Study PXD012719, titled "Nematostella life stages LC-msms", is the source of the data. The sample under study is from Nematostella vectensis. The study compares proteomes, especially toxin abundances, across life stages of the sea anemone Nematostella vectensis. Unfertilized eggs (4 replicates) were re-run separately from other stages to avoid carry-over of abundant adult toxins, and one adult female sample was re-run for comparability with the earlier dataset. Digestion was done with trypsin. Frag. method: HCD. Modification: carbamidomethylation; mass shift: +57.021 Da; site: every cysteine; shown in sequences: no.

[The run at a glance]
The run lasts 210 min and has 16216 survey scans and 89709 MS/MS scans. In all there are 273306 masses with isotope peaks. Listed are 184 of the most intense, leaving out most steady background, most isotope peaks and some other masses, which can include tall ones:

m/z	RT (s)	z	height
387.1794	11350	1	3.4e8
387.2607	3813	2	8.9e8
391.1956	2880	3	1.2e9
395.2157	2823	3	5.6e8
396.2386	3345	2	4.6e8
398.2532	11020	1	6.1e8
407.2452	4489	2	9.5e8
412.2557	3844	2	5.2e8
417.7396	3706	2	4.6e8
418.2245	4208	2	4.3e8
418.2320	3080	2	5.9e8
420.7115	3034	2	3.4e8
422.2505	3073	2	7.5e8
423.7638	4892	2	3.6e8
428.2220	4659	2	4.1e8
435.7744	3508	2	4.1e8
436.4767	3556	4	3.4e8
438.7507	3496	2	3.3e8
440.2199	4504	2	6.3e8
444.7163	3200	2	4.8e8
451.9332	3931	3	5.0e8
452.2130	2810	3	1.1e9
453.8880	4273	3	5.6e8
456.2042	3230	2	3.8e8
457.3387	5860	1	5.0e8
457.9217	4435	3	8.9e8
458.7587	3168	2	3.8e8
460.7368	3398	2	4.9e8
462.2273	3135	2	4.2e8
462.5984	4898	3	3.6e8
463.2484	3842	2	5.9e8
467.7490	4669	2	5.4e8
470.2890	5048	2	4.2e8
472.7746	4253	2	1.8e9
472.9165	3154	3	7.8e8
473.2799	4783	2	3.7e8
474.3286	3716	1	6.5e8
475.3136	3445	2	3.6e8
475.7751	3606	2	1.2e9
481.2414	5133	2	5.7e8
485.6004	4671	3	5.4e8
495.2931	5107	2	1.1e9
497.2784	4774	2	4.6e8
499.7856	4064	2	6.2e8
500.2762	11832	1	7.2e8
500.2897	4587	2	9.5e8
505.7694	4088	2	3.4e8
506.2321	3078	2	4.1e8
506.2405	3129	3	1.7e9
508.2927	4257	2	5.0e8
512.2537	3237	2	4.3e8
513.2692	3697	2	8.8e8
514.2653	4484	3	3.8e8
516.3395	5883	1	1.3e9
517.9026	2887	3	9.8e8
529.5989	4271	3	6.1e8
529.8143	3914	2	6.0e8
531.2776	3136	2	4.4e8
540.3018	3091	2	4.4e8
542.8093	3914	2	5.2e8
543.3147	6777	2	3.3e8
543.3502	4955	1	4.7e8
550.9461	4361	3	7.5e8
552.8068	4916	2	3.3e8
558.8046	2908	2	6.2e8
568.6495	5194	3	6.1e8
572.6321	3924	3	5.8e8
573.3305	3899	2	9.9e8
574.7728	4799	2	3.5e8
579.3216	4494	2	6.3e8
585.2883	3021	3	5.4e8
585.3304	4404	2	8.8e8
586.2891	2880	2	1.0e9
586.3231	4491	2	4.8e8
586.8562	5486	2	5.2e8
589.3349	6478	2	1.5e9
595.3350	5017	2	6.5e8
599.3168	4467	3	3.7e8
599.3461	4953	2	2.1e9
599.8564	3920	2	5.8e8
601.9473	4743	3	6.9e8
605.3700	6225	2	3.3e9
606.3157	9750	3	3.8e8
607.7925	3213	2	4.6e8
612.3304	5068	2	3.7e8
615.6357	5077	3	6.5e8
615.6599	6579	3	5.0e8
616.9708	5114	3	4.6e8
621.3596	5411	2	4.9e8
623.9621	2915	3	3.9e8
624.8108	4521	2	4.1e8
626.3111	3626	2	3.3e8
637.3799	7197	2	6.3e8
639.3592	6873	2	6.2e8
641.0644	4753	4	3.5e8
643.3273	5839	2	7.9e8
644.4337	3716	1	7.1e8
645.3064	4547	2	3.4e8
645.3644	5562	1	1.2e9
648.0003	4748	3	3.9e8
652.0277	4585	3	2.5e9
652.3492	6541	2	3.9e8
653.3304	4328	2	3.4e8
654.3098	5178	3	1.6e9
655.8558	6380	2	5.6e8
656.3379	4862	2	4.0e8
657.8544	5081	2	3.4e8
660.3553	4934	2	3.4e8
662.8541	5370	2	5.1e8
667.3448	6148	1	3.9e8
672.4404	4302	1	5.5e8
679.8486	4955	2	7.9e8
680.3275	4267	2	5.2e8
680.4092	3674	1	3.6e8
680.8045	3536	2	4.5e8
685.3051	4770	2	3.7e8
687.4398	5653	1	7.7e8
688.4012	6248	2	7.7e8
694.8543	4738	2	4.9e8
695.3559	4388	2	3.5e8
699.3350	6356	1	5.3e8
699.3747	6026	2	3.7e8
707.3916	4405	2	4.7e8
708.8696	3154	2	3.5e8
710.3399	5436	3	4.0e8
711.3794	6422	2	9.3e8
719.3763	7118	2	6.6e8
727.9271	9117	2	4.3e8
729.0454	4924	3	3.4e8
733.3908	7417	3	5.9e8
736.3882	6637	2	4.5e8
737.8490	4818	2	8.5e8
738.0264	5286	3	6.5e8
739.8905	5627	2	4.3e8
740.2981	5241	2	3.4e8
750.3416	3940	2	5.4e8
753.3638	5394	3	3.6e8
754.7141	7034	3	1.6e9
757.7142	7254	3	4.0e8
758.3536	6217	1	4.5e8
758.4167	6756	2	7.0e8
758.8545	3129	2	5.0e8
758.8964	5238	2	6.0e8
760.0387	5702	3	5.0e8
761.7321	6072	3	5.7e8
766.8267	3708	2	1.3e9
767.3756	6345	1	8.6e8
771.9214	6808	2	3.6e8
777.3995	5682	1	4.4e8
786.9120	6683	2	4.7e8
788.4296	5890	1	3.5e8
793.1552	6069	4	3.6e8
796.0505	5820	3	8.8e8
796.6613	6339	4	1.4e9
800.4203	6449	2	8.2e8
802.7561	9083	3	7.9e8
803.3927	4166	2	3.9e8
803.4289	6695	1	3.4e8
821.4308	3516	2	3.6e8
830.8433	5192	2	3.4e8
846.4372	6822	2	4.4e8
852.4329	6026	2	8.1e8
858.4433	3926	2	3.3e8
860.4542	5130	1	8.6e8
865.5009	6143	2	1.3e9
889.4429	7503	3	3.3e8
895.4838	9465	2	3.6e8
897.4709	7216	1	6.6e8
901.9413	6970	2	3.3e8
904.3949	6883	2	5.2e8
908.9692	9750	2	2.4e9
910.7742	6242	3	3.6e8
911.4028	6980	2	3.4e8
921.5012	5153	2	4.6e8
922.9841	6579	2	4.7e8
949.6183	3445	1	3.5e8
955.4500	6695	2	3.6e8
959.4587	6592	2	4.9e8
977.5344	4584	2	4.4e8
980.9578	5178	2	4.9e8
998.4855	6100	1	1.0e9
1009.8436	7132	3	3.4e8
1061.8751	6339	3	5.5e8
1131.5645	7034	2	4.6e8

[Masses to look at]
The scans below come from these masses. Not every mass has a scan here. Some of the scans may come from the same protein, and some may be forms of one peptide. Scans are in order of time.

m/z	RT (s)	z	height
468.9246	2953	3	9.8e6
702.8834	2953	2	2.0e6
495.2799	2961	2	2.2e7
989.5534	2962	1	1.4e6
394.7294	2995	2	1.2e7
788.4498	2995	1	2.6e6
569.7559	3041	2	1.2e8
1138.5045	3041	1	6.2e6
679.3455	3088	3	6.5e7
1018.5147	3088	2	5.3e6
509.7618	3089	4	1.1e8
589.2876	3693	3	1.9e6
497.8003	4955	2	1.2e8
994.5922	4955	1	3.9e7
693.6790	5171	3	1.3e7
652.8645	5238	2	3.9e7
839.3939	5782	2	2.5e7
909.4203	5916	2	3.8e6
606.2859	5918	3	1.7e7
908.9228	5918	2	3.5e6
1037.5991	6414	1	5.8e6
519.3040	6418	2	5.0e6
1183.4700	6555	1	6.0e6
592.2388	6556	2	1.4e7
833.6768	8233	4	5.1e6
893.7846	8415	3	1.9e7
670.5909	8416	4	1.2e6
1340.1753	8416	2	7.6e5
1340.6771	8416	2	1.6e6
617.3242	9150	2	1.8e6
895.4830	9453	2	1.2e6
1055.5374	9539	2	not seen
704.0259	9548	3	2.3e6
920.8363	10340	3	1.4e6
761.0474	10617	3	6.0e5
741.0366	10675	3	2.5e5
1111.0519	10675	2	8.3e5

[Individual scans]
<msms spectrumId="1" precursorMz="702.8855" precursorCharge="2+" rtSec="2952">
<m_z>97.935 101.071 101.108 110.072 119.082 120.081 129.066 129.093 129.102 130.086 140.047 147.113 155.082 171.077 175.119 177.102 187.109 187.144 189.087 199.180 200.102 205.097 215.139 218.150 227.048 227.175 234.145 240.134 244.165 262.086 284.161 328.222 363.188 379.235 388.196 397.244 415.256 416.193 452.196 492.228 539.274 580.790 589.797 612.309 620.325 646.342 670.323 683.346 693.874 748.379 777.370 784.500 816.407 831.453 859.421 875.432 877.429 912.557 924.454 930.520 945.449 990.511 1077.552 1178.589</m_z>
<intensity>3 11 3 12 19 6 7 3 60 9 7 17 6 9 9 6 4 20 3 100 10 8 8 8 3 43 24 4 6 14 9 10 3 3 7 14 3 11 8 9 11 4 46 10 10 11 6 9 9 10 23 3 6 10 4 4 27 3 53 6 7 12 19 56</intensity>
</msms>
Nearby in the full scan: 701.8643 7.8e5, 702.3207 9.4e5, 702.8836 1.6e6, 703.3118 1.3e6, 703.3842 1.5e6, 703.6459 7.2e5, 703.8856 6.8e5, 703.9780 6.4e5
Candidate: IITSIEQKEESK
Assignment confidence: 0.99
Protein: 14-3-3 domain-containing protein (NEMVEDRAFT_v1g104509, A7S4S2)
Fragment annotation: 101.071 imm(Q); 101.108 imm(K); 129.102 y1-18; 130.086 y1-17; 147.113 y1; 171.077 int TS-18; 187.144 int IT-28; 189.087 int TS; 199.180 a2; 215.139 int IT; 227.175 b2; 234.145 y2; 328.222 b3; 363.188 y3; 397.244 b4-18; 415.256 b4; 492.228 y4; 539.274 y9^2; 580.790 y10-18^2; 589.797 y10^2; 620.325 y5; 646.342 y11^2; 693.874 prec-18^2; 748.379 y6; 859.421 y7-18; 877.429 y7; 990.511 y8; 1077.552 y9; 1178.589 y10

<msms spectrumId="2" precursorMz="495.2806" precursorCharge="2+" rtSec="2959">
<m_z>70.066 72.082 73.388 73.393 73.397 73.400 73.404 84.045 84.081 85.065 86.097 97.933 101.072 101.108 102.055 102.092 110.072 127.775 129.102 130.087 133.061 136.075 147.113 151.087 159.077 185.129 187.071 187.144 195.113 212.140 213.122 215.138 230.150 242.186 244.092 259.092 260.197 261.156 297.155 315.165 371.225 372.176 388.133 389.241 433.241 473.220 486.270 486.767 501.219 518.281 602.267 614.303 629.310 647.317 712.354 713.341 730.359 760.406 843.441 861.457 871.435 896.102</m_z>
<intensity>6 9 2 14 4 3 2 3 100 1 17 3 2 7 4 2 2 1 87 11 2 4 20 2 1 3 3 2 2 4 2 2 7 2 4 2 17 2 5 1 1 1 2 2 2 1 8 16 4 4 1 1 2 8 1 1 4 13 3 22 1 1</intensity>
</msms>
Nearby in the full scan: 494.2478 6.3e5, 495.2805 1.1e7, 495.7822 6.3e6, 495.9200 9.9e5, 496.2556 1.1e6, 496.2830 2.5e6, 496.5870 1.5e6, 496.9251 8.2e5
Candidate: KTIEEELK
Assignment confidence: 0.99
Protein: 14-3-3 domain-containing protein (NEMVEDRAFT_v1g104509, A7S4S2)
Fragment annotation: 84.045 imm(E-18); 84.081 imm(K-17); 86.097 imm(L/I); 101.108 a1; 102.055 imm(E); 129.102 y1-18; 130.087 y1-17; 147.113 y1; 212.140 b2-18; 213.122 b2-17; 230.150 b2; 242.186 y2-18; 260.197 y2; 315.165 y5-18^2; 371.225 y3-18; 372.176 int IEE; 388.133 int EEE; 389.241 y3; 473.220 int TIEE; 486.270 prec-18^2; 486.767 prec-17^2; 501.219 int IEEE; 518.281 y4; 629.310 y5-18; 647.317 y5; 712.354 b6-18; 713.341 b6-17; 730.359 b6; 760.406 y6; 843.441 b7; 861.457 y7

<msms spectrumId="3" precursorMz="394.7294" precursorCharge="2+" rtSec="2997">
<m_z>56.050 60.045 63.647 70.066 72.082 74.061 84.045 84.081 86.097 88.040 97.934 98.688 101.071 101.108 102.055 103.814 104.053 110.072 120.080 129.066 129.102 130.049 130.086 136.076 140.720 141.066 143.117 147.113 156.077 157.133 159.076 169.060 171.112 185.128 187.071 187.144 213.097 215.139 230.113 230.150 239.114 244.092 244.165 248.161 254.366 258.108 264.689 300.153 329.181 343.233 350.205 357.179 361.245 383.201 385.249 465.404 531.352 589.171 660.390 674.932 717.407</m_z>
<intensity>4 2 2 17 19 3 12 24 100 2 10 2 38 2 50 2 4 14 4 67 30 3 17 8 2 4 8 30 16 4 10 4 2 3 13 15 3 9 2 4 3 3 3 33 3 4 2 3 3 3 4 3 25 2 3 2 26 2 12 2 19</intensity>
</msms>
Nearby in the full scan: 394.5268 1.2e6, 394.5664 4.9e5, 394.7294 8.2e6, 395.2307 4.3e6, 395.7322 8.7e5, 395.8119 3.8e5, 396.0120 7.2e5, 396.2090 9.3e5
Candidate: AGEGILTK
Assignment confidence: 0.85
Protein: Calponin-homology (CH) domain-containing protein (NEMVEDRAFT_v1g88915, A7RPB8)
Fragment annotation: 74.061 imm(T); 84.045 imm(E-18); 84.081 imm(K-17); 86.097 imm(L/I); 101.071 a2; 101.108 imm(K); 102.055 imm(E); 129.066 b2; 129.102 y1-18; 130.086 y1-17; 143.117 int GI-28; 147.113 y1; 159.076 int GE-28; 169.060 int GE-18; 171.112 int GI; 187.071 int GE; 187.144 int LT-28; 215.139 int LT; 230.113 a3; 230.150 y2-18; 244.092 int GEG; 248.161 y2; 258.108 b3; 300.153 int EGI; 343.233 y3-18; 350.205 y7-18^2; 357.179 int GEGI; 361.245 y3; 531.352 y5; 660.390 y6; 717.407 y7

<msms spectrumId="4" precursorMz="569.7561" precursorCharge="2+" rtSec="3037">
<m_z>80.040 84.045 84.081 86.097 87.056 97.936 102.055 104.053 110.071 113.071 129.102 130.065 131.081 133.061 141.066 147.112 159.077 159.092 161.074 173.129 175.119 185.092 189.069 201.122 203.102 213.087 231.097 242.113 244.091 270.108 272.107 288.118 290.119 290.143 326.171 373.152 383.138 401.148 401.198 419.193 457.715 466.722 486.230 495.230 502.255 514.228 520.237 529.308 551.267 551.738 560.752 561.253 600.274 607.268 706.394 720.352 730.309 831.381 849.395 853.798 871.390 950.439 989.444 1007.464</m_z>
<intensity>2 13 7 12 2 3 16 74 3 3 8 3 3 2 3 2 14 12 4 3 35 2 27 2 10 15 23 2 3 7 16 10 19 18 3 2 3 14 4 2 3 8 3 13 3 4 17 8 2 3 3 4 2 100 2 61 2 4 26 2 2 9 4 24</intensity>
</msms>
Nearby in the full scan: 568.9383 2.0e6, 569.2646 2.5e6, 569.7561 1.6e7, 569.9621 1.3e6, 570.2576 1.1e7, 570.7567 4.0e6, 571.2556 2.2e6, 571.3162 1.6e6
Candidate: MGTELSTEDR
Assignment confidence: 0.99
Protein: 14-3-3 domain-containing protein (NEMVEDRAFT_v1g104509, A7S4S2)
Fragment annotation: 84.045 imm(E-18); 86.097 imm(L/I); 102.055 imm(E); 104.053 imm(M); 131.081 int GT-28; 141.066 int GT-18; 159.077 int GT; 161.074 a2; 173.129 int LS-28; 175.119 y1; 189.069 b2; 201.122 int LS; 203.102 int TE-28; 213.087 int TE-18; 231.097 int TE; 270.108 int GTE-18; 272.107 b3-18; 288.118 int GTE; 290.119 b3; 290.143 y2; 401.148 b4-18; 466.722 y8-18^2; 495.230 y9-18^2; 514.228 b5-18; 520.237 y4; 560.752 prec-18^2; 561.253 prec-18^2 M+1; 607.268 y5; 720.352 y6; 831.381 y7-18; 849.395 y7; 950.439 y8; 989.444 y9-18; 1007.464 y9

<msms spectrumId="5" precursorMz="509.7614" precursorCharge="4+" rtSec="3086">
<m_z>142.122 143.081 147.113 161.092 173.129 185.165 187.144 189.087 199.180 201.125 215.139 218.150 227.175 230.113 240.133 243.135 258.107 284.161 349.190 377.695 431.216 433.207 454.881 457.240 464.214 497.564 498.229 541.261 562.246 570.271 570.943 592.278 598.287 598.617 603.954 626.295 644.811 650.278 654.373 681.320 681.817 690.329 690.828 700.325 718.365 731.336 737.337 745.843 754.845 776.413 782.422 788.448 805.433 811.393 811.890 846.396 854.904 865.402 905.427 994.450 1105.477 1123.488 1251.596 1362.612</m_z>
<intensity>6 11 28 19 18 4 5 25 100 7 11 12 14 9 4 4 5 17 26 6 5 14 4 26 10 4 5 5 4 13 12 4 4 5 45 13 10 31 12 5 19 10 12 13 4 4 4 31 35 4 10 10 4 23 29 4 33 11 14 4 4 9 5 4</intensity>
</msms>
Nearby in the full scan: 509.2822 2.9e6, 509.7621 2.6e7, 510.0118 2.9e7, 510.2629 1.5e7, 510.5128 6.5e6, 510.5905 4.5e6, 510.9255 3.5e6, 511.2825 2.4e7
Against scan 1, the neutral mass is about 631.26 Da heavier. The peaks in common include scan 1's b2 and y1. Moved by the same mass, divided by the ion's charge: scan 1's y2 to 865.402 (y8 here), y3 to 994.450 (y9 here), y4 to 1123.488 (y10 here), y5 to 1251.596 (y11 here), y9^2 to 854.904 (y15^2 here).
Candidate: IITSIEQKEESKGEDMAK
Assignment confidence: 0.99
Protein: 14-3-3 domain-containing protein (NEMVEDRAFT_v1g104509, A7S4S2)
Fragment annotation: 147.113 y1; 161.092 int TS-28; 187.144 int IT-28; 189.087 int TS; 199.180 a2; 201.125 y2-17; 215.139 int IT; 218.150 y2; 227.175 b2; 230.113 int EQ-28; 243.135 int IE; 258.107 int EQ; 349.190 y3; 433.207 y8^2; 464.214 y4; 541.261 y14^3; 562.246 y10^2; 570.271 y15^3; 603.954 y16^3; 626.295 y11^2; 650.278 y6; 681.320 y12-18^2; 681.817 y12-17^2; 690.329 y12^2; 690.828 y12^2 M+1; 745.843 y13-18^2; 754.845 y13^2; 811.393 y14^2; 811.890 y14^2 M+1; 846.396 y15-17^2; 854.904 y15^2; 865.402 y8; 905.427 y16^2; 994.450 y9; 1105.477 y10-18; 1123.488 y10; 1251.596 y11; 1362.612 y12-17

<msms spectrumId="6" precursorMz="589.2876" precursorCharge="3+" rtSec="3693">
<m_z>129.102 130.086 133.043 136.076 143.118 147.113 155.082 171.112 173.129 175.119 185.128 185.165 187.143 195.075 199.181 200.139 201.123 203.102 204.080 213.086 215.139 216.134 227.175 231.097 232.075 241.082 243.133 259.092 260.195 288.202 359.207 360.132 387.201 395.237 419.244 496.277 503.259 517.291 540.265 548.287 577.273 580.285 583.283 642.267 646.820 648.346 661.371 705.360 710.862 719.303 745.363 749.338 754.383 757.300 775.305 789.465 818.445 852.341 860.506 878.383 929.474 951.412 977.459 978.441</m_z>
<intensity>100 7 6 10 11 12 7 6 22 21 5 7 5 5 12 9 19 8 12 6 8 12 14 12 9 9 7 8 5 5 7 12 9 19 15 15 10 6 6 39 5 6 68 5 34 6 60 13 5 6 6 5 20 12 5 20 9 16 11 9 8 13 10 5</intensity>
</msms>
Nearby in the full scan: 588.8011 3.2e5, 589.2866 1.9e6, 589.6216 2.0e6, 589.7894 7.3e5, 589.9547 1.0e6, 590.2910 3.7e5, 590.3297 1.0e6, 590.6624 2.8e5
Candidate: EESKGEDMAKLEMIR
Assignment confidence: 0.99
Protein: 14-3-3 domain-containing protein (NEMVEDRAFT_v1g104509, A7S4S2)
Fragment annotation: 175.119 y1; 200.139 int AK; 215.139 int LE-28; 216.134 int SK; 231.097 a2; 241.082 b2-18; 243.133 int LE; 259.092 b2; 288.202 y2; 395.237 y6^2; 419.244 y3; 496.277 y8^2; 503.259 y13^3; 548.287 y4; 583.283 prec-18^3; 642.267 b6-18; 646.820 y11^2; 661.371 y5; 710.862 y12^2; 754.383 y13^2; 757.300 b7-18; 775.305 b7; 789.465 y6; 860.506 y7

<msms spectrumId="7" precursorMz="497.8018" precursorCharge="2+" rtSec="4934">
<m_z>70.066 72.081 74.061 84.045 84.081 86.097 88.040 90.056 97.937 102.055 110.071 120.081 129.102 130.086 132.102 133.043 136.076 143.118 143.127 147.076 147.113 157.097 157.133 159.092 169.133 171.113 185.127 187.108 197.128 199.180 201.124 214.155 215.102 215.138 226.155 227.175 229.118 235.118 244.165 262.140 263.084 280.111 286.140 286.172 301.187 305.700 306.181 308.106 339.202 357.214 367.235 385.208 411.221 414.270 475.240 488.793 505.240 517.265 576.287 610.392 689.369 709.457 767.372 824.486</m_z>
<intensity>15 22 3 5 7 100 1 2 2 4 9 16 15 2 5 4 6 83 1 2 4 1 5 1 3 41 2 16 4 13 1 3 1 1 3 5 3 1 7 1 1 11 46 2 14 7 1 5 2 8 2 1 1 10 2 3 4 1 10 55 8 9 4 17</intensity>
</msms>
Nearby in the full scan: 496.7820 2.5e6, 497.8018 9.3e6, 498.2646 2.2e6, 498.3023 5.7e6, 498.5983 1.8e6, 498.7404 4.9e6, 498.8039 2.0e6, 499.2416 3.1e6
Candidate: GLDVPVLGPK
Assignment confidence: 0.99
Protein: Calponin-homology (CH) domain-containing protein (NEMVEDRAFT_v1g88915, A7RPB8)
Fragment annotation: 70.066 imm(P); 72.081 imm(V); 84.081 imm(K-17); 86.097 imm(L/I); 88.040 imm(D); 129.102 y1-18; 130.086 y1-17; 143.118 a2; 147.113 y1; 169.133 int VP-28; 171.113 b2; 187.108 int DV-28; 197.128 int VP; 201.124 int LD-28; 215.102 int DV; 226.155 y2-18; 229.118 int LD; 244.165 y2; 286.140 b3; 301.187 y3; 305.700 y6^2; 357.214 a4; 367.235 int PVLG; 385.208 b4; 411.221 int DVPV; 414.270 y4; 488.793 prec-18^2; 610.392 y6; 709.457 y7; 824.486 y8

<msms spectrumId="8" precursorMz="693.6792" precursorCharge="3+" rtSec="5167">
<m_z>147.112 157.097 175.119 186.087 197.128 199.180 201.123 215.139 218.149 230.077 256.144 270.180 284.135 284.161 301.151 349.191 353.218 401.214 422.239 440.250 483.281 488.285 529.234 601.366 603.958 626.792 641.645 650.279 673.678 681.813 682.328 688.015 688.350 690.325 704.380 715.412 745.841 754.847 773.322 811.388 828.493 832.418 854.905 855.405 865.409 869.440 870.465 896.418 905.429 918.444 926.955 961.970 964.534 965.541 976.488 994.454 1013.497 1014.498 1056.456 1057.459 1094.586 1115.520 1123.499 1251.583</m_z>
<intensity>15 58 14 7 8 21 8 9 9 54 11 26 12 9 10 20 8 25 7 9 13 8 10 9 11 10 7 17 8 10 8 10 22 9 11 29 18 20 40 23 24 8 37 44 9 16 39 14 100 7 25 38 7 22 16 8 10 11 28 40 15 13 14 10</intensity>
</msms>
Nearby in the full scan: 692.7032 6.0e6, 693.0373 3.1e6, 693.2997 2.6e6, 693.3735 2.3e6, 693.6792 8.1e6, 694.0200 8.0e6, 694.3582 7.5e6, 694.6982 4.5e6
Relative to scan 5, this peptide measures about 43.00 Da heavier. Shared peaks include that scan's y10, y11, y12^2, y13^2, y14^2, y15^2, y16^2 and y16^3. Shifted by that mass: that scan's b2 to 270.180.
Candidate: (+43.01)-IITSIEQKEESKGEDMAK
Assignment confidence: 0.85
Protein: 14-3-3 domain-containing protein (NEMVEDRAFT_v1g104509, A7S4S2)
Fragment annotation: 147.112 y1; 157.097 b1; 197.128 int IT-18; 201.123 y2-17; 215.139 int IT; 218.149 y2; 270.180 b2; 349.191 y3; 353.218 b3-18; 440.250 b4-18; 603.958 y16^3; 641.645 y17^3; 650.279 y6; 681.813 y12-17^2; 690.325 y12^2; 745.841 y13-18^2; 754.847 y13^2; 811.388 y14^2; 854.905 y15^2; 855.405 y15^2 M+1; 865.409 y8; 896.418 y16-18^2; 905.429 y16^2; 961.970 y17^2; 994.454 y9; 1123.499 y10; 1251.583 y11

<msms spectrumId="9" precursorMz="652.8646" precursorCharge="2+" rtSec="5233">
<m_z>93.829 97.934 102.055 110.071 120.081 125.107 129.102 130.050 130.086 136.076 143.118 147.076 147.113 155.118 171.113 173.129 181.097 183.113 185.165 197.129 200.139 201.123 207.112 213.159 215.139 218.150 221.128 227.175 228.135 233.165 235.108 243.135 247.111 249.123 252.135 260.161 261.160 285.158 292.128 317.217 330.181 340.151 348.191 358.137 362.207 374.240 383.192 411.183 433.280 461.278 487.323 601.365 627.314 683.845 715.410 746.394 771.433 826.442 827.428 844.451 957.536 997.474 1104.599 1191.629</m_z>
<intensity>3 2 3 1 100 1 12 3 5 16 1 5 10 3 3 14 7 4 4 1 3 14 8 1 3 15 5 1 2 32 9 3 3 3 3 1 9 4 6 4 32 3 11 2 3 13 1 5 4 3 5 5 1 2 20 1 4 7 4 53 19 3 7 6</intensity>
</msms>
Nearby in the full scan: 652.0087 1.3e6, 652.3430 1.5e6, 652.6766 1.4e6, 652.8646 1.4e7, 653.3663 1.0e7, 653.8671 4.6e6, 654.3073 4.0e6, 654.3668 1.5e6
Candidate: LSFIENNLGVAK
Assignment confidence: 0.99
Protein: Calponin-homology (CH) domain-containing protein (NEMVEDRAFT_v1g88915, A7RPB8)
Fragment annotation: 102.055 imm(E); 120.081 imm(F); 129.102 y1-18; 130.086 y1-17; 143.118 int LG-28; 147.113 y1; 171.113 int LG; 173.129 a2; 183.113 b2-18; 200.139 y2-18; 201.123 b2; 207.112 int SF-28; 215.139 int IE-28; 218.150 y2; 228.135 int NL; 233.165 int FI-28; 235.108 int SF; 243.135 int IE; 261.160 int FI; 285.158 int NLG; 317.217 y3; 330.181 b3-18; 348.191 b3; 358.137 int ENN; 374.240 y4; 433.280 a4; 461.278 b4; 487.323 y5; 601.365 y6; 715.410 y7; 826.442 y8-18; 827.428 y8-17; 844.451 y8; 957.536 y9; 1104.599 y10; 1191.629 y11

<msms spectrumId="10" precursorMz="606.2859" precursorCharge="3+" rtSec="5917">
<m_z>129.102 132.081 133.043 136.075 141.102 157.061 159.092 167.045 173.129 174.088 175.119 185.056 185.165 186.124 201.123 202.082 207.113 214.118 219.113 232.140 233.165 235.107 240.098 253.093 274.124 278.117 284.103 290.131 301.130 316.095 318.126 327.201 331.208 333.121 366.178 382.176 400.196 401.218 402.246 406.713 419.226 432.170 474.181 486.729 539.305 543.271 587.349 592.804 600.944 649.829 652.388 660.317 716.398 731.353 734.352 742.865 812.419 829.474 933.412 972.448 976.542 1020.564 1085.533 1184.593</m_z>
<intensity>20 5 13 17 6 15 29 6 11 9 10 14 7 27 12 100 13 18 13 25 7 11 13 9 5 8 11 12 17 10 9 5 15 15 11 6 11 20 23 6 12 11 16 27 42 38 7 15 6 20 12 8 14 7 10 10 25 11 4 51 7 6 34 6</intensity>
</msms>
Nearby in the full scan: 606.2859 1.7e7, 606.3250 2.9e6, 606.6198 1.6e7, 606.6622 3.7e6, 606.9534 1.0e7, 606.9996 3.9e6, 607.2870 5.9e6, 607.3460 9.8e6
Candidate: SNMWNVICCIHAVGR
Assignment confidence: 0.99
Protein: Calponin-homology (CH) domain-containing protein (NEMVEDRAFT_v1g88915, A7RPB8)
Fragment annotation: 133.043 imm(C(cam)); 159.092 imm(W); 174.088 a2; 175.119 y1; 185.056 b2-17; 186.124 int NV-28; 202.082 b2; 214.118 int NV; 232.140 y2; 274.124 int IC; 290.131 int MW-28; 301.130 int WN; 316.095 b3-17; 318.126 int MW; 327.201 int NVI; 331.208 y3; 333.121 b3; 400.196 int WNV; 402.246 y4; 406.713 y7^2; 432.170 int NMW; 486.729 y8^2; 539.305 y5; 543.271 y9^2; 592.804 y10^2; 649.829 y11^2; 652.388 y6; 734.352 y12-17^2; 742.865 y12^2; 812.419 y7; 972.448 y8; 1085.533 y9; 1184.593 y10

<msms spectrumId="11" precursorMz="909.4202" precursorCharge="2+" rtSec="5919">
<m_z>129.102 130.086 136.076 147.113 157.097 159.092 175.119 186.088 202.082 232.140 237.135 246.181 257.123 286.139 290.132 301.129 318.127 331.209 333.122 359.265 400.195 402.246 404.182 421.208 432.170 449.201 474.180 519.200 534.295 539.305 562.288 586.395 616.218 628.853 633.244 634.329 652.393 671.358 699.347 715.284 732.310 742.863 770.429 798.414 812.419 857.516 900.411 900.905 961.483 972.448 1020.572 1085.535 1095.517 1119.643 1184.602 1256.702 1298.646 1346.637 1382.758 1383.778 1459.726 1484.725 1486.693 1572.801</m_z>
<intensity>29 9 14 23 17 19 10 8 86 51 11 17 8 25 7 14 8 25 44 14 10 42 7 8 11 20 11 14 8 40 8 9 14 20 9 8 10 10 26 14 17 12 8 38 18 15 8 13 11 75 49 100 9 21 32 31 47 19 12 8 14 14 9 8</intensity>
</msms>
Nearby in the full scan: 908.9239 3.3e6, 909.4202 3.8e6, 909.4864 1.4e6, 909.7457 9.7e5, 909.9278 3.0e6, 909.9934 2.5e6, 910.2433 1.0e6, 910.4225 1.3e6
Candidate: SNMWNVICCIHAVGR isolated at M+1
Assignment confidence: 0.99
Protein: Calponin-homology (CH) domain-containing protein (NEMVEDRAFT_v1g88915, A7RPB8)
Fragment annotation: 129.102 int VG-28; 157.097 int VG; 159.092 imm(W); 175.119 y1; 202.082 b2; 232.140 y2; 290.132 int MW-28; 301.129 int WN; 318.127 int MW; 331.209 y3; 333.122 b3; 400.195 int WNV; 402.246 y4; 432.170 int NMW; 519.200 b4; 539.305 y5; 616.218 b5-17; 633.244 b5; 652.393 y6; 715.284 b6-17; 732.310 b6; 742.863 y12^2; 812.419 y7; 900.411 prec-17^2; 900.905 prec-17^2 M+1; 972.448 y8; 1085.535 y9; 1184.602 y10; 1298.646 y11; 1484.725 y12

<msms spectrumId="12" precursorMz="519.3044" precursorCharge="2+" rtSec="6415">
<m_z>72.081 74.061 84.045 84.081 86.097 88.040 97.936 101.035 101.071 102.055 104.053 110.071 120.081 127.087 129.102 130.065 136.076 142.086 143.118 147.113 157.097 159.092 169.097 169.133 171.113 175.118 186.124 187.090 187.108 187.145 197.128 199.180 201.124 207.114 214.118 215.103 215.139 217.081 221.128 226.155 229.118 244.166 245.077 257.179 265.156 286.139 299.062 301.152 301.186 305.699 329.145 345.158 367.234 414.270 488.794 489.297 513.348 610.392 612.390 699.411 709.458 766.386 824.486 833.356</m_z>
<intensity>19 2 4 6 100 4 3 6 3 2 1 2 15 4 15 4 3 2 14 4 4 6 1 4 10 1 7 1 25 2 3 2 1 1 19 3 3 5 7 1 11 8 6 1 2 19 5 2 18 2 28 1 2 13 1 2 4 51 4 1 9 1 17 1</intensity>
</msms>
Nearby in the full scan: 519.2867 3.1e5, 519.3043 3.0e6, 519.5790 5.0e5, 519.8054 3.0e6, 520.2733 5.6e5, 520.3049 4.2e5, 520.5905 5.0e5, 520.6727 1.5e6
Relative to scan 7, this peptide measures about 43.01 Da heavier. The peaks in common include that scan's y1, y2, y3, y4, y6, y6^2, y7 and y8. Moved by the same mass: that scan's b2 to 214.118, b3 to 329.145.
Candidate: (+43.01)-GLDVPVLGPK
Assignment confidence: 0.85
Protein: Calponin-homology (CH) domain-containing protein (NEMVEDRAFT_v1g88915, A7RPB8)
Fragment annotation: 72.081 imm(V); 84.081 imm(K-17); 86.097 imm(L/I); 88.040 imm(D); 101.035 b1; 129.102 y1-18; 143.118 int LG-28; 147.113 y1; 169.133 int VP-28; 171.113 int LG; 186.124 a2; 187.108 int DV-28; 197.128 int VP; 201.124 int LD-28; 214.118 b2; 215.103 int DV; 226.155 y2-18; 229.118 int LD; 244.166 y2; 301.152 a3; 301.186 y3; 305.699 y6^2; 329.145 b3; 367.234 int PVLG; 414.270 y4; 610.392 y6; 709.458 y7; 824.486 y8

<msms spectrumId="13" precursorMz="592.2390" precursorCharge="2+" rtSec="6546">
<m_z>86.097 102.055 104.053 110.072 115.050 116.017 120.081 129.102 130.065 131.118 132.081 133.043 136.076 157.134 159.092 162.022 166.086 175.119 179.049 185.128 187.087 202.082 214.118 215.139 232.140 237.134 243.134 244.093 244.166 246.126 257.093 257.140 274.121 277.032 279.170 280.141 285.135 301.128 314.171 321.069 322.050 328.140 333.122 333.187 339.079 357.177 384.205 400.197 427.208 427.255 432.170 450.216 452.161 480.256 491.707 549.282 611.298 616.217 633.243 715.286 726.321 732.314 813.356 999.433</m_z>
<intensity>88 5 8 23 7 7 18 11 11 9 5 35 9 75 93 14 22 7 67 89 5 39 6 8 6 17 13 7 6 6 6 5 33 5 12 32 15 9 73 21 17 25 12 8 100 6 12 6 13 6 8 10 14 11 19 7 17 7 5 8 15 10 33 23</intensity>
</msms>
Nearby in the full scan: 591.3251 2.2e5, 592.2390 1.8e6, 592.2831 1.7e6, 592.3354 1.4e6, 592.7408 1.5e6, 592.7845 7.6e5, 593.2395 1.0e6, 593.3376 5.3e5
Compared with scan 10, this peptide measures about 633.37 Da lighter. Recurring here: that scan's b2 and b3. Moved by the same mass: that scan's y7 to 179.049 (y1 here), y8 to 339.079 (y2 here), y9 to 452.161 (y3 here).
Candidate: SNMWNVICC
Assignment confidence: 0.99
Protein: Calponin-homology (CH) domain-containing protein (NEMVEDRAFT_v1g88915, A7RPB8)
Fragment annotation: 86.097 imm(L/I); 104.053 imm(M); 133.043 imm(C(cam)); 159.092 imm(W); 179.049 y1; 202.082 b2; 321.069 y2-18; 333.122 b3; 339.079 y2; 400.197 int WNV; 432.170 int NMW; 452.161 y3; 616.217 b5-17; 633.243 b5; 715.286 b6-17; 732.314 b6

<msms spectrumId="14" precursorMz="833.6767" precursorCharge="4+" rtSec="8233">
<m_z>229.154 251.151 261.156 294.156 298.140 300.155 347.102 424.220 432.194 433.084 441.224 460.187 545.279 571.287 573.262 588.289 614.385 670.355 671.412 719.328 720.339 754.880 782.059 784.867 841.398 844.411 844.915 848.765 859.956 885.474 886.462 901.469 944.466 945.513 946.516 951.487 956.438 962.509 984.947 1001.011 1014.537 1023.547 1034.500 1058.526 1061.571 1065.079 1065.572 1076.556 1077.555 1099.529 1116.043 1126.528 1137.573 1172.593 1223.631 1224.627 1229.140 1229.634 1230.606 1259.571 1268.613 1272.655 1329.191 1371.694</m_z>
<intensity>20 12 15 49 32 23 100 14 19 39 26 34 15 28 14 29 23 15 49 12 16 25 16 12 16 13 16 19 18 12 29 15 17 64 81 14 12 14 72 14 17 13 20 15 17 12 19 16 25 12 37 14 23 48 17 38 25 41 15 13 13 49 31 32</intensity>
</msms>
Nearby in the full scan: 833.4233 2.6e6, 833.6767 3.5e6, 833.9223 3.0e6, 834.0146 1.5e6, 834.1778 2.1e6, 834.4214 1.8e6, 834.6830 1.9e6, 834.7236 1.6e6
Candidate: TICGEILSLLDDSLIKNSQSEESKVFYNK isolated at M+1
Assignment confidence: 0.98
Protein: 14-3-3 domain-containing protein (NEMVEDRAFT_v1g104509, A7S4S2)
Fragment annotation: 261.156 y2; 300.155 int GEI; 347.102 int CGE; 424.220 y3; 432.194 b4; 460.187 int ICGE; 571.287 y4; 670.355 y5; 782.059 y20^3; 844.411 y14^2; 844.915 y14^2 M+1; 848.765 y22^3; 885.474 y7; 886.462 b16^2; 1001.011 y17^2; 1014.537 y8; 1058.526 y18^2; 1116.043 y19^2; 1126.528 y9-17; 1172.593 y20^2; 1229.140 y21^2; 1229.634 y21^2 M+1; 1230.606 y10; 1272.655 y22^2; 1329.191 y23^2; 1371.694 b25-18^2

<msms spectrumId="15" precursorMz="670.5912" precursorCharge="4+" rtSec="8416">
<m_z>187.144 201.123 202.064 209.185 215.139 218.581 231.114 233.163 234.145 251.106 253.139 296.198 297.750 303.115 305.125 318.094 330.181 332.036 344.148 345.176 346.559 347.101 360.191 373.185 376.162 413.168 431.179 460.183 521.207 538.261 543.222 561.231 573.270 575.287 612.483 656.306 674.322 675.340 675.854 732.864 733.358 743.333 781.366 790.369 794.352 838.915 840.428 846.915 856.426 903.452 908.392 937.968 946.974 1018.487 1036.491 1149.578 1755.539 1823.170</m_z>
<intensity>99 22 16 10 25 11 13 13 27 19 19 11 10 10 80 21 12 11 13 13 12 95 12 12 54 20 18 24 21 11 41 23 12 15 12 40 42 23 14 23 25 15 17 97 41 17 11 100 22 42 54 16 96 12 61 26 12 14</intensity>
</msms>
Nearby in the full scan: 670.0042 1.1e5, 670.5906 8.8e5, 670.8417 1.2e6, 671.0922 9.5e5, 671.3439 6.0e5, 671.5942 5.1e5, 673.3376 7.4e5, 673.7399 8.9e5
Candidate: TICGEILSLLDDSLIKNSQSEESK
Assignment confidence: 0.99
Protein: 14-3-3 domain-containing protein (NEMVEDRAFT_v1g104509, A7S4S2)
Fragment annotation: 187.144 a2; 201.123 int LS; 215.139 b2; 234.145 y2; 318.094 int DDS; 345.176 y3-18; 347.101 int CGE; 431.179 int LDDS; 460.183 int ICGE; 543.222 b5-18; 561.231 b5; 575.287 y10^2; 656.306 b6-18; 674.322 b6; 675.340 y12^2; 732.864 y13^2; 781.366 y14-18^2; 790.369 y14^2; 794.352 y7; 846.915 y15^2; 856.426 b8-18; 903.452 y16^2; 908.392 y8; 937.968 y17-18^2; 946.974 y17^2; 1018.487 y9-18; 1036.491 y9; 1149.578 y10

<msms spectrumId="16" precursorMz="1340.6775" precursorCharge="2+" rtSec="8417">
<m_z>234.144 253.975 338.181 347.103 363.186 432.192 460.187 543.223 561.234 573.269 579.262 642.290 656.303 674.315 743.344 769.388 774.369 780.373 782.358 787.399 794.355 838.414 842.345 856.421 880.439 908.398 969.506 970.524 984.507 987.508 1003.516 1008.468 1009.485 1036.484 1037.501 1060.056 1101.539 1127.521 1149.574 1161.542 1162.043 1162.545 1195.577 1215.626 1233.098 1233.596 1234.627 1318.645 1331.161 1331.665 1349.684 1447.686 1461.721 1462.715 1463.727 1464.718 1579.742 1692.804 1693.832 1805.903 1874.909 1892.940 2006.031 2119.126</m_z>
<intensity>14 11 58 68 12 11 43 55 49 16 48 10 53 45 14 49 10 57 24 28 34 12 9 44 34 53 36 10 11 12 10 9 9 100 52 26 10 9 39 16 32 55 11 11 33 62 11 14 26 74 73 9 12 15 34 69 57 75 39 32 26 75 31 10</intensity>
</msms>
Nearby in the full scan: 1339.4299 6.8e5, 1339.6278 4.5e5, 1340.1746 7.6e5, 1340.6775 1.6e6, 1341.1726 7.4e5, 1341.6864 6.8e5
Candidate: TICGEILSLLDDSLIKNSQSEESK isolated at M+1
Assignment confidence: 0.99
Protein: 14-3-3 domain-containing protein (NEMVEDRAFT_v1g104509, A7S4S2)
Fragment annotation: 234.144 y2; 347.103 int CGE; 363.186 y3; 432.192 b4; 460.187 int ICGE; 543.223 b5-18; 561.234 b5; 579.262 y5; 656.303 b6-18; 674.315 b6; 769.388 b7-18; 787.399 b7; 794.355 y7; 838.414 y15-17^2; 856.421 b8-18; 908.398 y8; 969.506 b9-18; 987.508 b9; 1003.516 y18^2; 1036.484 y9; 1060.056 y19^2; 1149.574 y10; 1215.626 b11; 1233.098 y22^2; 1233.596 y22^2 M+1; 1331.161 prec-18^2; 1331.665 prec-17^2; 1349.684 y12; 1447.686 y13-17; 1464.718 y13; 1579.742 y14; 1692.804 y15; 1805.903 y16; 1874.909 y17-18; 1892.940 y17; 2006.031 y18; 2119.126 y19

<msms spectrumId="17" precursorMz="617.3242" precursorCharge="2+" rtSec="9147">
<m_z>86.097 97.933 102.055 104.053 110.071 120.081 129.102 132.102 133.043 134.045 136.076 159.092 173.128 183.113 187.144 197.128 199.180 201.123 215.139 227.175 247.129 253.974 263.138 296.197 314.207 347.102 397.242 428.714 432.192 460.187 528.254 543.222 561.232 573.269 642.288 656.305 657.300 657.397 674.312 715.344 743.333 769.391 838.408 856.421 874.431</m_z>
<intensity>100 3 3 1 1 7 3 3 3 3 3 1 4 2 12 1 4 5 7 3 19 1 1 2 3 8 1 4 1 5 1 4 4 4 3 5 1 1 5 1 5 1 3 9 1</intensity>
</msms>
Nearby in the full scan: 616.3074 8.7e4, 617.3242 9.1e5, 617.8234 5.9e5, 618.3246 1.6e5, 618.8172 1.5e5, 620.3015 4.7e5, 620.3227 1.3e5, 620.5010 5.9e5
Compared with scan 15, the neutral mass is about 1445.70 Da lighter. Shared peaks include scan 15's b2, b5 and b6.
Candidate: TICGEILSLLD
Assignment confidence: 0.99
Protein: 14-3-3 domain-containing protein (NEMVEDRAFT_v1g104509, A7S4S2)
Fragment annotation: 86.097 imm(L/I); 102.055 imm(E); 133.043 imm(C(cam)); 134.045 y1; 173.128 int LS-28; 183.113 int LS-18; 187.144 a2; 197.128 b2-18; 199.180 int IL-28; 201.123 int LS; 215.139 b2; 227.175 int IL; 247.129 y2; 296.197 int ILS-18; 314.207 int ILS; 347.102 int CGE; 432.192 b4; 460.187 int ICGE; 543.222 b5-18; 561.232 b5; 656.305 b6-18; 674.312 b6; 769.391 b7-18; 856.421 b8-18; 874.431 b8

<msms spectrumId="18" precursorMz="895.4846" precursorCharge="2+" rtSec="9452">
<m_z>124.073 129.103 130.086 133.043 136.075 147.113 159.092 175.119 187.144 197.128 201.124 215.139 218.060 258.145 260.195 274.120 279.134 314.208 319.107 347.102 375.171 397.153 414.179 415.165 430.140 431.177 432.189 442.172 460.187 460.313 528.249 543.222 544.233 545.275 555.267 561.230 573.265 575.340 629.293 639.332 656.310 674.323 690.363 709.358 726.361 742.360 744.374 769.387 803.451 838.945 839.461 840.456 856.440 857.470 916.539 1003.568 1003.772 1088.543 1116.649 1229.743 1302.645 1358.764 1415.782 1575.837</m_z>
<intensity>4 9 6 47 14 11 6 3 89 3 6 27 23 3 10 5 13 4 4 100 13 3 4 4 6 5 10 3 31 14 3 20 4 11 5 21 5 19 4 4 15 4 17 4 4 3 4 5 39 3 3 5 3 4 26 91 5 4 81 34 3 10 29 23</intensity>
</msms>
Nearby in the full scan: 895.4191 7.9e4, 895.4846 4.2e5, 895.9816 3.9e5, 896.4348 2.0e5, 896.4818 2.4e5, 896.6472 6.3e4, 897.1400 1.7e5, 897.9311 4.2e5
Against scan 17, this peptide measures about 556.32 Da heavier. Recurring here: that scan's b2, b4, b5 and b6. Moved by the same mass: that scan's y1 to 690.363 (y6 here), y2 to 803.451 (y7 here).
Candidate: TICGEILSLLDDSLIK
Assignment confidence: 0.99
Protein: 14-3-3 domain-containing protein (NEMVEDRAFT_v1g104509, A7S4S2)
Fragment annotation: 129.103 y1-18; 130.086 y1-17; 133.043 imm(C(cam)); 147.113 y1; 187.144 a2; 197.128 b2-18; 201.124 int LS; 215.139 b2; 218.060 int CG; 260.195 y2; 274.120 int IC; 314.208 int ILS; 347.102 int CGE; 375.171 b3; 414.179 b4-18; 431.177 int LDDS; 432.189 b4; 460.187 int ICGE; 460.313 y4; 543.222 b5-18; 561.230 b5; 575.340 y5; 656.310 b6-18; 674.323 b6; 690.363 y6; 769.387 b7-18; 803.451 y7; 856.440 b8-18; 916.539 y8; 1003.568 y9; 1116.649 y10; 1229.743 y11; 1358.764 y12; 1415.782 y13; 1575.837 y14

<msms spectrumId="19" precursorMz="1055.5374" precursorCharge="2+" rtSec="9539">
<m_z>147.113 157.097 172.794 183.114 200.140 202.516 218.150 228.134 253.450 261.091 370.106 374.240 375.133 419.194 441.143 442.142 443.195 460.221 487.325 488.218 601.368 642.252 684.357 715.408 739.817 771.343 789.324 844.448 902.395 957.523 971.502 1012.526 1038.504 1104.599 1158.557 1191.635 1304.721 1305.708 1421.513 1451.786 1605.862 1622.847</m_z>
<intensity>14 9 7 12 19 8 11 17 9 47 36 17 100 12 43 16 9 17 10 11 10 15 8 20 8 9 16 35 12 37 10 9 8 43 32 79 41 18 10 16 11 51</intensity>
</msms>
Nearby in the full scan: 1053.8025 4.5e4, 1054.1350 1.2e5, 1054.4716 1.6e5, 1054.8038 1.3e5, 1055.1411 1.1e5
Relative to scan 9, this peptide measures about 805.35 Da heavier. The peaks in common include scan 9's y2, y4, y5, y6, y7, y8, y10 and y11.
Candidate: MENIGNFLSFIENNLGVAK
Assignment confidence: 0.99
Protein: Calponin-homology (CH) domain-containing protein (NEMVEDRAFT_v1g88915, A7RPB8)
Fragment annotation: 147.113 y1; 157.097 int GV; 200.140 y2-18; 218.150 y2; 228.134 int NI; 261.091 b2; 374.240 y4; 375.133 b3; 460.221 a4; 487.325 y5; 488.218 b4; 601.368 y6; 642.252 b6-17; 715.408 y7; 789.324 b7-17; 844.448 y8; 1104.599 y10; 1191.635 y11; 1304.721 y12; 1451.786 y13; 1622.847 y15

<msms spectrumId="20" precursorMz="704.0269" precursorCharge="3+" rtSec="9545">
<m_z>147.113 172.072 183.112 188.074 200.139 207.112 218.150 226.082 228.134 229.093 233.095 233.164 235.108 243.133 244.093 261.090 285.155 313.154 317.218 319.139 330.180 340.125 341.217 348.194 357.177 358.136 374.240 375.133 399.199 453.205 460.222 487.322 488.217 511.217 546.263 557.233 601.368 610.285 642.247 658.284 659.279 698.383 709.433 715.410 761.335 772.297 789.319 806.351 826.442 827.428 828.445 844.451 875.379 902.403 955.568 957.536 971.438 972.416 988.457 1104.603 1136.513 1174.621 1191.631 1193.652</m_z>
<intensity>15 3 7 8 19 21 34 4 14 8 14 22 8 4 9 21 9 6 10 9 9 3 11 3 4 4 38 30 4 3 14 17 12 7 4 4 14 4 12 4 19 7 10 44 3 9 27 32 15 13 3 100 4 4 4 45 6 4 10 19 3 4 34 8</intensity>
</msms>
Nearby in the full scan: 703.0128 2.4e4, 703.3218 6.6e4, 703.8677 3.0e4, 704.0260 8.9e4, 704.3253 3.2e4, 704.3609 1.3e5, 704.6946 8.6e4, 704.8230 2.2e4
The same neutral mass as scan 19, in a different charge state and at about the same time. The peaks in common include that scan's y2, y4, y5, y6, y7, y8, y10 and y11.
Candidate: MENIGNFLSFIENNLGVAK
Assignment confidence: 0.99
Protein: Calponin-homology (CH) domain-containing protein (NEMVEDRAFT_v1g88915, A7RPB8)
Fragment annotation: 147.113 y1; 172.072 int GN; 200.139 y2-18; 207.112 int SF-28; 218.150 y2; 226.082 int EN-18; 228.134 int NI; 229.093 int NN; 233.095 a2; 235.108 int SF; 243.133 int IE; 244.093 int EN; 261.090 b2; 285.155 int NIG; 317.218 y3; 319.139 int GNF; 330.180 int FLS-18; 340.125 int ENN-18; 341.217 int LGVA; 348.194 int FLS; 357.177 int ENI; 358.136 int ENN; 374.240 y4; 375.133 b3; 399.199 int NIGN; 460.222 a4; 487.322 y5; 488.217 b4; 601.368 y6; 659.279 b6; 698.383 y7-17; 715.410 y7; 789.319 b7-17; 806.351 b7; 826.442 y8-18; 827.428 y8-17; 844.451 y8; 902.403 b8-17; 957.536 y9; 988.457 b9-18; 1104.603 y10; 1136.513 b10-17; 1191.631 y11

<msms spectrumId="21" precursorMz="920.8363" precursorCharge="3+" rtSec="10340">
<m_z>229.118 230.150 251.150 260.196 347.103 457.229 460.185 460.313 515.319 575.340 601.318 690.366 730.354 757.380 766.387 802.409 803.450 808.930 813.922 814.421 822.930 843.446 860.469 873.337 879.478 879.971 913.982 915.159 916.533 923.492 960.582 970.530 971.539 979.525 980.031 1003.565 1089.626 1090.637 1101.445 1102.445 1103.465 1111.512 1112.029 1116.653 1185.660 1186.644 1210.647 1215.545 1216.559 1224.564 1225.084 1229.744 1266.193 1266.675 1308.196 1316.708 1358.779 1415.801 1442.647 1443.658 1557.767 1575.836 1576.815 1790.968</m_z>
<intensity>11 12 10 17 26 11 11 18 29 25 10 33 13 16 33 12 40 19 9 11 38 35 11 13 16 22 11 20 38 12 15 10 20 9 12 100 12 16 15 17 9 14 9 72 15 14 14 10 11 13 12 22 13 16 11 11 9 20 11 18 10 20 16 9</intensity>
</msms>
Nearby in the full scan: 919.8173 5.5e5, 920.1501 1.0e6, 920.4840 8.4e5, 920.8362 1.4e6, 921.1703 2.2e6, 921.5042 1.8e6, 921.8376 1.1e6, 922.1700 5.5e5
Relative to scan 18, the neutral mass is about 970.53 Da heavier. The peaks in common include that scan's y7, y8, y9, y10, y11, y12, y13 and y14. Shifted by that mass: that scan's b2 to 1185.660 (b10 here).
Candidate: KTIEEELKTICGEILSLLDDSLIK
Assignment confidence: 0.99
Protein: 14-3-3 domain-containing protein (NEMVEDRAFT_v1g104509, A7S4S2)
Fragment annotation: 229.118 int LD; 230.150 b2; 260.196 y2; 347.103 int CGE; 457.229 int LLDD; 460.185 int ICGE; 460.313 y4; 575.340 y5; 601.318 b5; 690.366 y6; 730.354 b6; 757.380 b13-18^2; 766.387 b13^2; 803.450 y7; 813.922 b14-18^2; 814.421 b14-17^2; 822.930 b14^2; 843.446 b7; 879.478 b15^2; 913.982 b16-18^2; 915.159 prec-17^3; 916.533 y8; 970.530 b17-18^2; 971.539 b8; 979.525 b17^2; 980.031 b17^2 M+1; 1003.565 y9; 1116.653 y10; 1185.660 b10; 1229.744 y11; 1266.193 y22^2; 1308.196 y23-17^2; 1316.708 y23^2; 1358.779 y12; 1415.801 y13; 1575.836 y14

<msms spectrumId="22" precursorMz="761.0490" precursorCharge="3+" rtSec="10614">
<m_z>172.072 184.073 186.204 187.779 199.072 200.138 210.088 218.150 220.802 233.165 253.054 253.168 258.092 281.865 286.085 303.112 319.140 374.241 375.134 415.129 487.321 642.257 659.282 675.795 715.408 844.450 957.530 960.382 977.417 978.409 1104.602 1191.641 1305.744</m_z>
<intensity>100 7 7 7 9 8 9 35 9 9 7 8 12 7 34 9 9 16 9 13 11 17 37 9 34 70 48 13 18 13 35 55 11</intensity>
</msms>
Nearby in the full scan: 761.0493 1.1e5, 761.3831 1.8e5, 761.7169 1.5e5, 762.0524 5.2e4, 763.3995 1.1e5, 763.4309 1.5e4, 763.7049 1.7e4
Relative to scan 19, this peptide measures about 171.06 Da heavier. The peaks in common include that scan's y2, y4, y5, y7, y8, y10 and y11. Shifted by that mass: scan 19's b4 to 659.282 (b5 here).
Candidate: (+43.01)-QMENIGNFLSFIENNLGVAK
Assignment confidence: 0.80
Protein: Calponin-homology (CH) domain-containing protein (NEMVEDRAFT_v1g88915, A7RPB8), if the peptide is right
Fragment annotation: 172.072 b1; 200.138 y2-18; 218.150 y2; 286.085 b2-17; 303.112 b2; 319.140 int GNF; 374.241 y4; 375.134 int MEN; 415.129 b3-17; 487.321 y5; 642.257 b5-17; 659.282 b5; 715.408 y7; 844.450 y8; 957.530 y9; 960.382 b8-17; 977.417 b8; 1104.602 y10; 1191.641 y11

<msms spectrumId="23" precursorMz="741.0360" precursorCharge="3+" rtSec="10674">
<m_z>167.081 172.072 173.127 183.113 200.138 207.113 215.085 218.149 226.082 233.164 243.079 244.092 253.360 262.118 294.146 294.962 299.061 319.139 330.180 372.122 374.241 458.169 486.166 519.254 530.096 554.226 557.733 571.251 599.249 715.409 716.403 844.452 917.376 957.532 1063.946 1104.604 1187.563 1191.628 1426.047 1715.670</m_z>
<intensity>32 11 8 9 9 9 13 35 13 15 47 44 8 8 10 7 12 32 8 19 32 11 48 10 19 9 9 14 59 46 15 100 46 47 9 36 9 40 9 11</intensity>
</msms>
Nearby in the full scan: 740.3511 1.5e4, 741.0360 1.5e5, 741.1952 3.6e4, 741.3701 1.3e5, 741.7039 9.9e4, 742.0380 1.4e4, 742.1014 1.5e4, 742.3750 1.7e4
Against scan 19, this peptide measures about 111.03 Da heavier. Recurring here: that scan's y2, y4, y7, y8, y10 and y11. Shifted by that mass: that scan's b2 to 372.122 (b3 here), b3 to 486.166 (b4 here), b4 to 599.249 (b5 here).
Candidate: (-17.03)-QMENIGNFLSFIENNLGVAK
Assignment confidence: 0.99
Protein: Calponin-homology (CH) domain-containing protein (NEMVEDRAFT_v1g88915, A7RPB8)
Fragment annotation: 172.072 int GN; 200.138 y2-18; 215.085 a2; 218.149 y2; 226.082 int EN-18; 243.079 b2; 244.092 int EN; 262.118 int NF; 319.139 int GNF; 372.122 b3; 374.241 y4; 458.169 a4; 486.166 b4; 571.251 a5; 599.249 b5; 715.409 y7; 844.452 y8; 917.376 b8; 957.532 y9; 1104.604 y10; 1191.628 y11

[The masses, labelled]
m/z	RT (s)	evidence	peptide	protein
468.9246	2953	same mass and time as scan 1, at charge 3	IITSIEQKEESK	14-3-3 domain-containing protein (A7S4S2)
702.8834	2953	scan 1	IITSIEQKEESK	14-3-3 domain-containing protein (A7S4S2)
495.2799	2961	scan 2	KTIEEELK	14-3-3 domain-containing protein (A7S4S2)
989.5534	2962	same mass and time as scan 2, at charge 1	KTIEEELK	14-3-3 domain-containing protein (A7S4S2)
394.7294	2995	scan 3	AGEGILTK	Calponin-homology (CH) domain-containing protein (A7RPB8)
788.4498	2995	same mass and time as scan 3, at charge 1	AGEGILTK	Calponin-homology (CH) domain-containing protein (A7RPB8)
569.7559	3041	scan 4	MGTELSTEDR	14-3-3 domain-containing protein (A7S4S2)
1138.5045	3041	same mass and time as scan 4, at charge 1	MGTELSTEDR	14-3-3 domain-containing protein (A7S4S2)
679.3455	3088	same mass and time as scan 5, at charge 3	IITSIEQKEESKGEDMAK	14-3-3 domain-containing protein (A7S4S2)
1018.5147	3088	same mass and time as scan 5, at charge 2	IITSIEQKEESKGEDMAK	14-3-3 domain-containing protein (A7S4S2)
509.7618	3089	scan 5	IITSIEQKEESKGEDMAK	14-3-3 domain-containing protein (A7S4S2)
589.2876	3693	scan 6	EESKGEDMAKLEMIR	14-3-3 domain-containing protein (A7S4S2)
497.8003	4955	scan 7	GLDVPVLGPK	Calponin-homology (CH) domain-containing protein (A7RPB8)
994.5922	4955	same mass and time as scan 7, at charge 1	GLDVPVLGPK	Calponin-homology (CH) domain-containing protein (A7RPB8)
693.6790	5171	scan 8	(+43.01)-IITSIEQKEESKGEDMAK	14-3-3 domain-containing protein (A7S4S2)
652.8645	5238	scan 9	LSFIENNLGVAK	Calponin-homology (CH) domain-containing protein (A7RPB8)
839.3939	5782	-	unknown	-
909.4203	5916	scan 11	SNMWNVICCIHAVGR isolated at M+1	Calponin-homology (CH) domain-containing protein (A7RPB8)
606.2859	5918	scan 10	SNMWNVICCIHAVGR	Calponin-homology (CH) domain-containing protein (A7RPB8)
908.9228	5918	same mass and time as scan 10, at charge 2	SNMWNVICCIHAVGR	Calponin-homology (CH) domain-containing protein (A7RPB8)
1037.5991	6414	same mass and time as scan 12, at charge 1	(+43.01)-GLDVPVLGPK	Calponin-homology (CH) domain-containing protein (A7RPB8)
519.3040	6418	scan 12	(+43.01)-GLDVPVLGPK	Calponin-homology (CH) domain-containing protein (A7RPB8)
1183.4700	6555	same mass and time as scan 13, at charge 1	SNMWNVICC	Calponin-homology (CH) domain-containing protein (A7RPB8)
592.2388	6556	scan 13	SNMWNVICC	Calponin-homology (CH) domain-containing protein (A7RPB8)
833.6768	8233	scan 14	TICGEILSLLDDSLIKNSQSEESKVFYNK isolated at M+1	14-3-3 domain-containing protein (A7S4S2)
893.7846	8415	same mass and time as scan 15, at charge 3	TICGEILSLLDDSLIKNSQSEESK	14-3-3 domain-containing protein (A7S4S2)
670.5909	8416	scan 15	TICGEILSLLDDSLIKNSQSEESK	14-3-3 domain-containing protein (A7S4S2)
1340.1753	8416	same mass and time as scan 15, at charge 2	TICGEILSLLDDSLIKNSQSEESK	14-3-3 domain-containing protein (A7S4S2)
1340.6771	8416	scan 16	TICGEILSLLDDSLIKNSQSEESK isolated at M+1	14-3-3 domain-containing protein (A7S4S2)
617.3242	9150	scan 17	TICGEILSLLD	14-3-3 domain-containing protein (A7S4S2)
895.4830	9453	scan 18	TICGEILSLLDDSLIK	14-3-3 domain-containing protein (A7S4S2)
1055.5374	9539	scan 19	MENIGNFLSFIENNLGVAK	Calponin-homology (CH) domain-containing protein (A7RPB8)
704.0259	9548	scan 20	MENIGNFLSFIENNLGVAK	Calponin-homology (CH) domain-containing protein (A7RPB8)
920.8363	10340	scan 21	KTIEEELKTICGEILSLLDDSLIK	14-3-3 domain-containing protein (A7S4S2)
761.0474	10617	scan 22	(+43.01)-QMENIGNFLSFIENNLGVAK (uncertain)	Calponin-homology (CH) domain-containing protein (A7RPB8), if the peptide is right
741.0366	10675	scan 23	(-17.03)-QMENIGNFLSFIENNLGVAK	Calponin-homology (CH) domain-containing protein (A7RPB8)
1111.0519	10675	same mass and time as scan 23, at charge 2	(-17.03)-QMENIGNFLSFIENNLGVAK	Calponin-homology (CH) domain-containing protein (A7RPB8)

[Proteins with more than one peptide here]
- Scans 1, 2, 4, 5, 6, 8, 14, 15, 16, 17, 18 and 21: 10 peptides of 14-3-3 domain-containing protein (NEMVEDRAFT_v1g104509, A7S4S2). These scans cover residues 33-42, 62-84 and 88-124 of its 242 residues.
- Scans 3, 7, 9, 10, 11, 12, 13, 19, 20 and 23: 7 peptides of Calponin-homology (CH) domain-containing protein (NEMVEDRAFT_v1g88915, A7RPB8). These scans cover residues 84-103, 116-130, 136-145 and 161-168 of its 171 residues. Scan 22 may belong here too.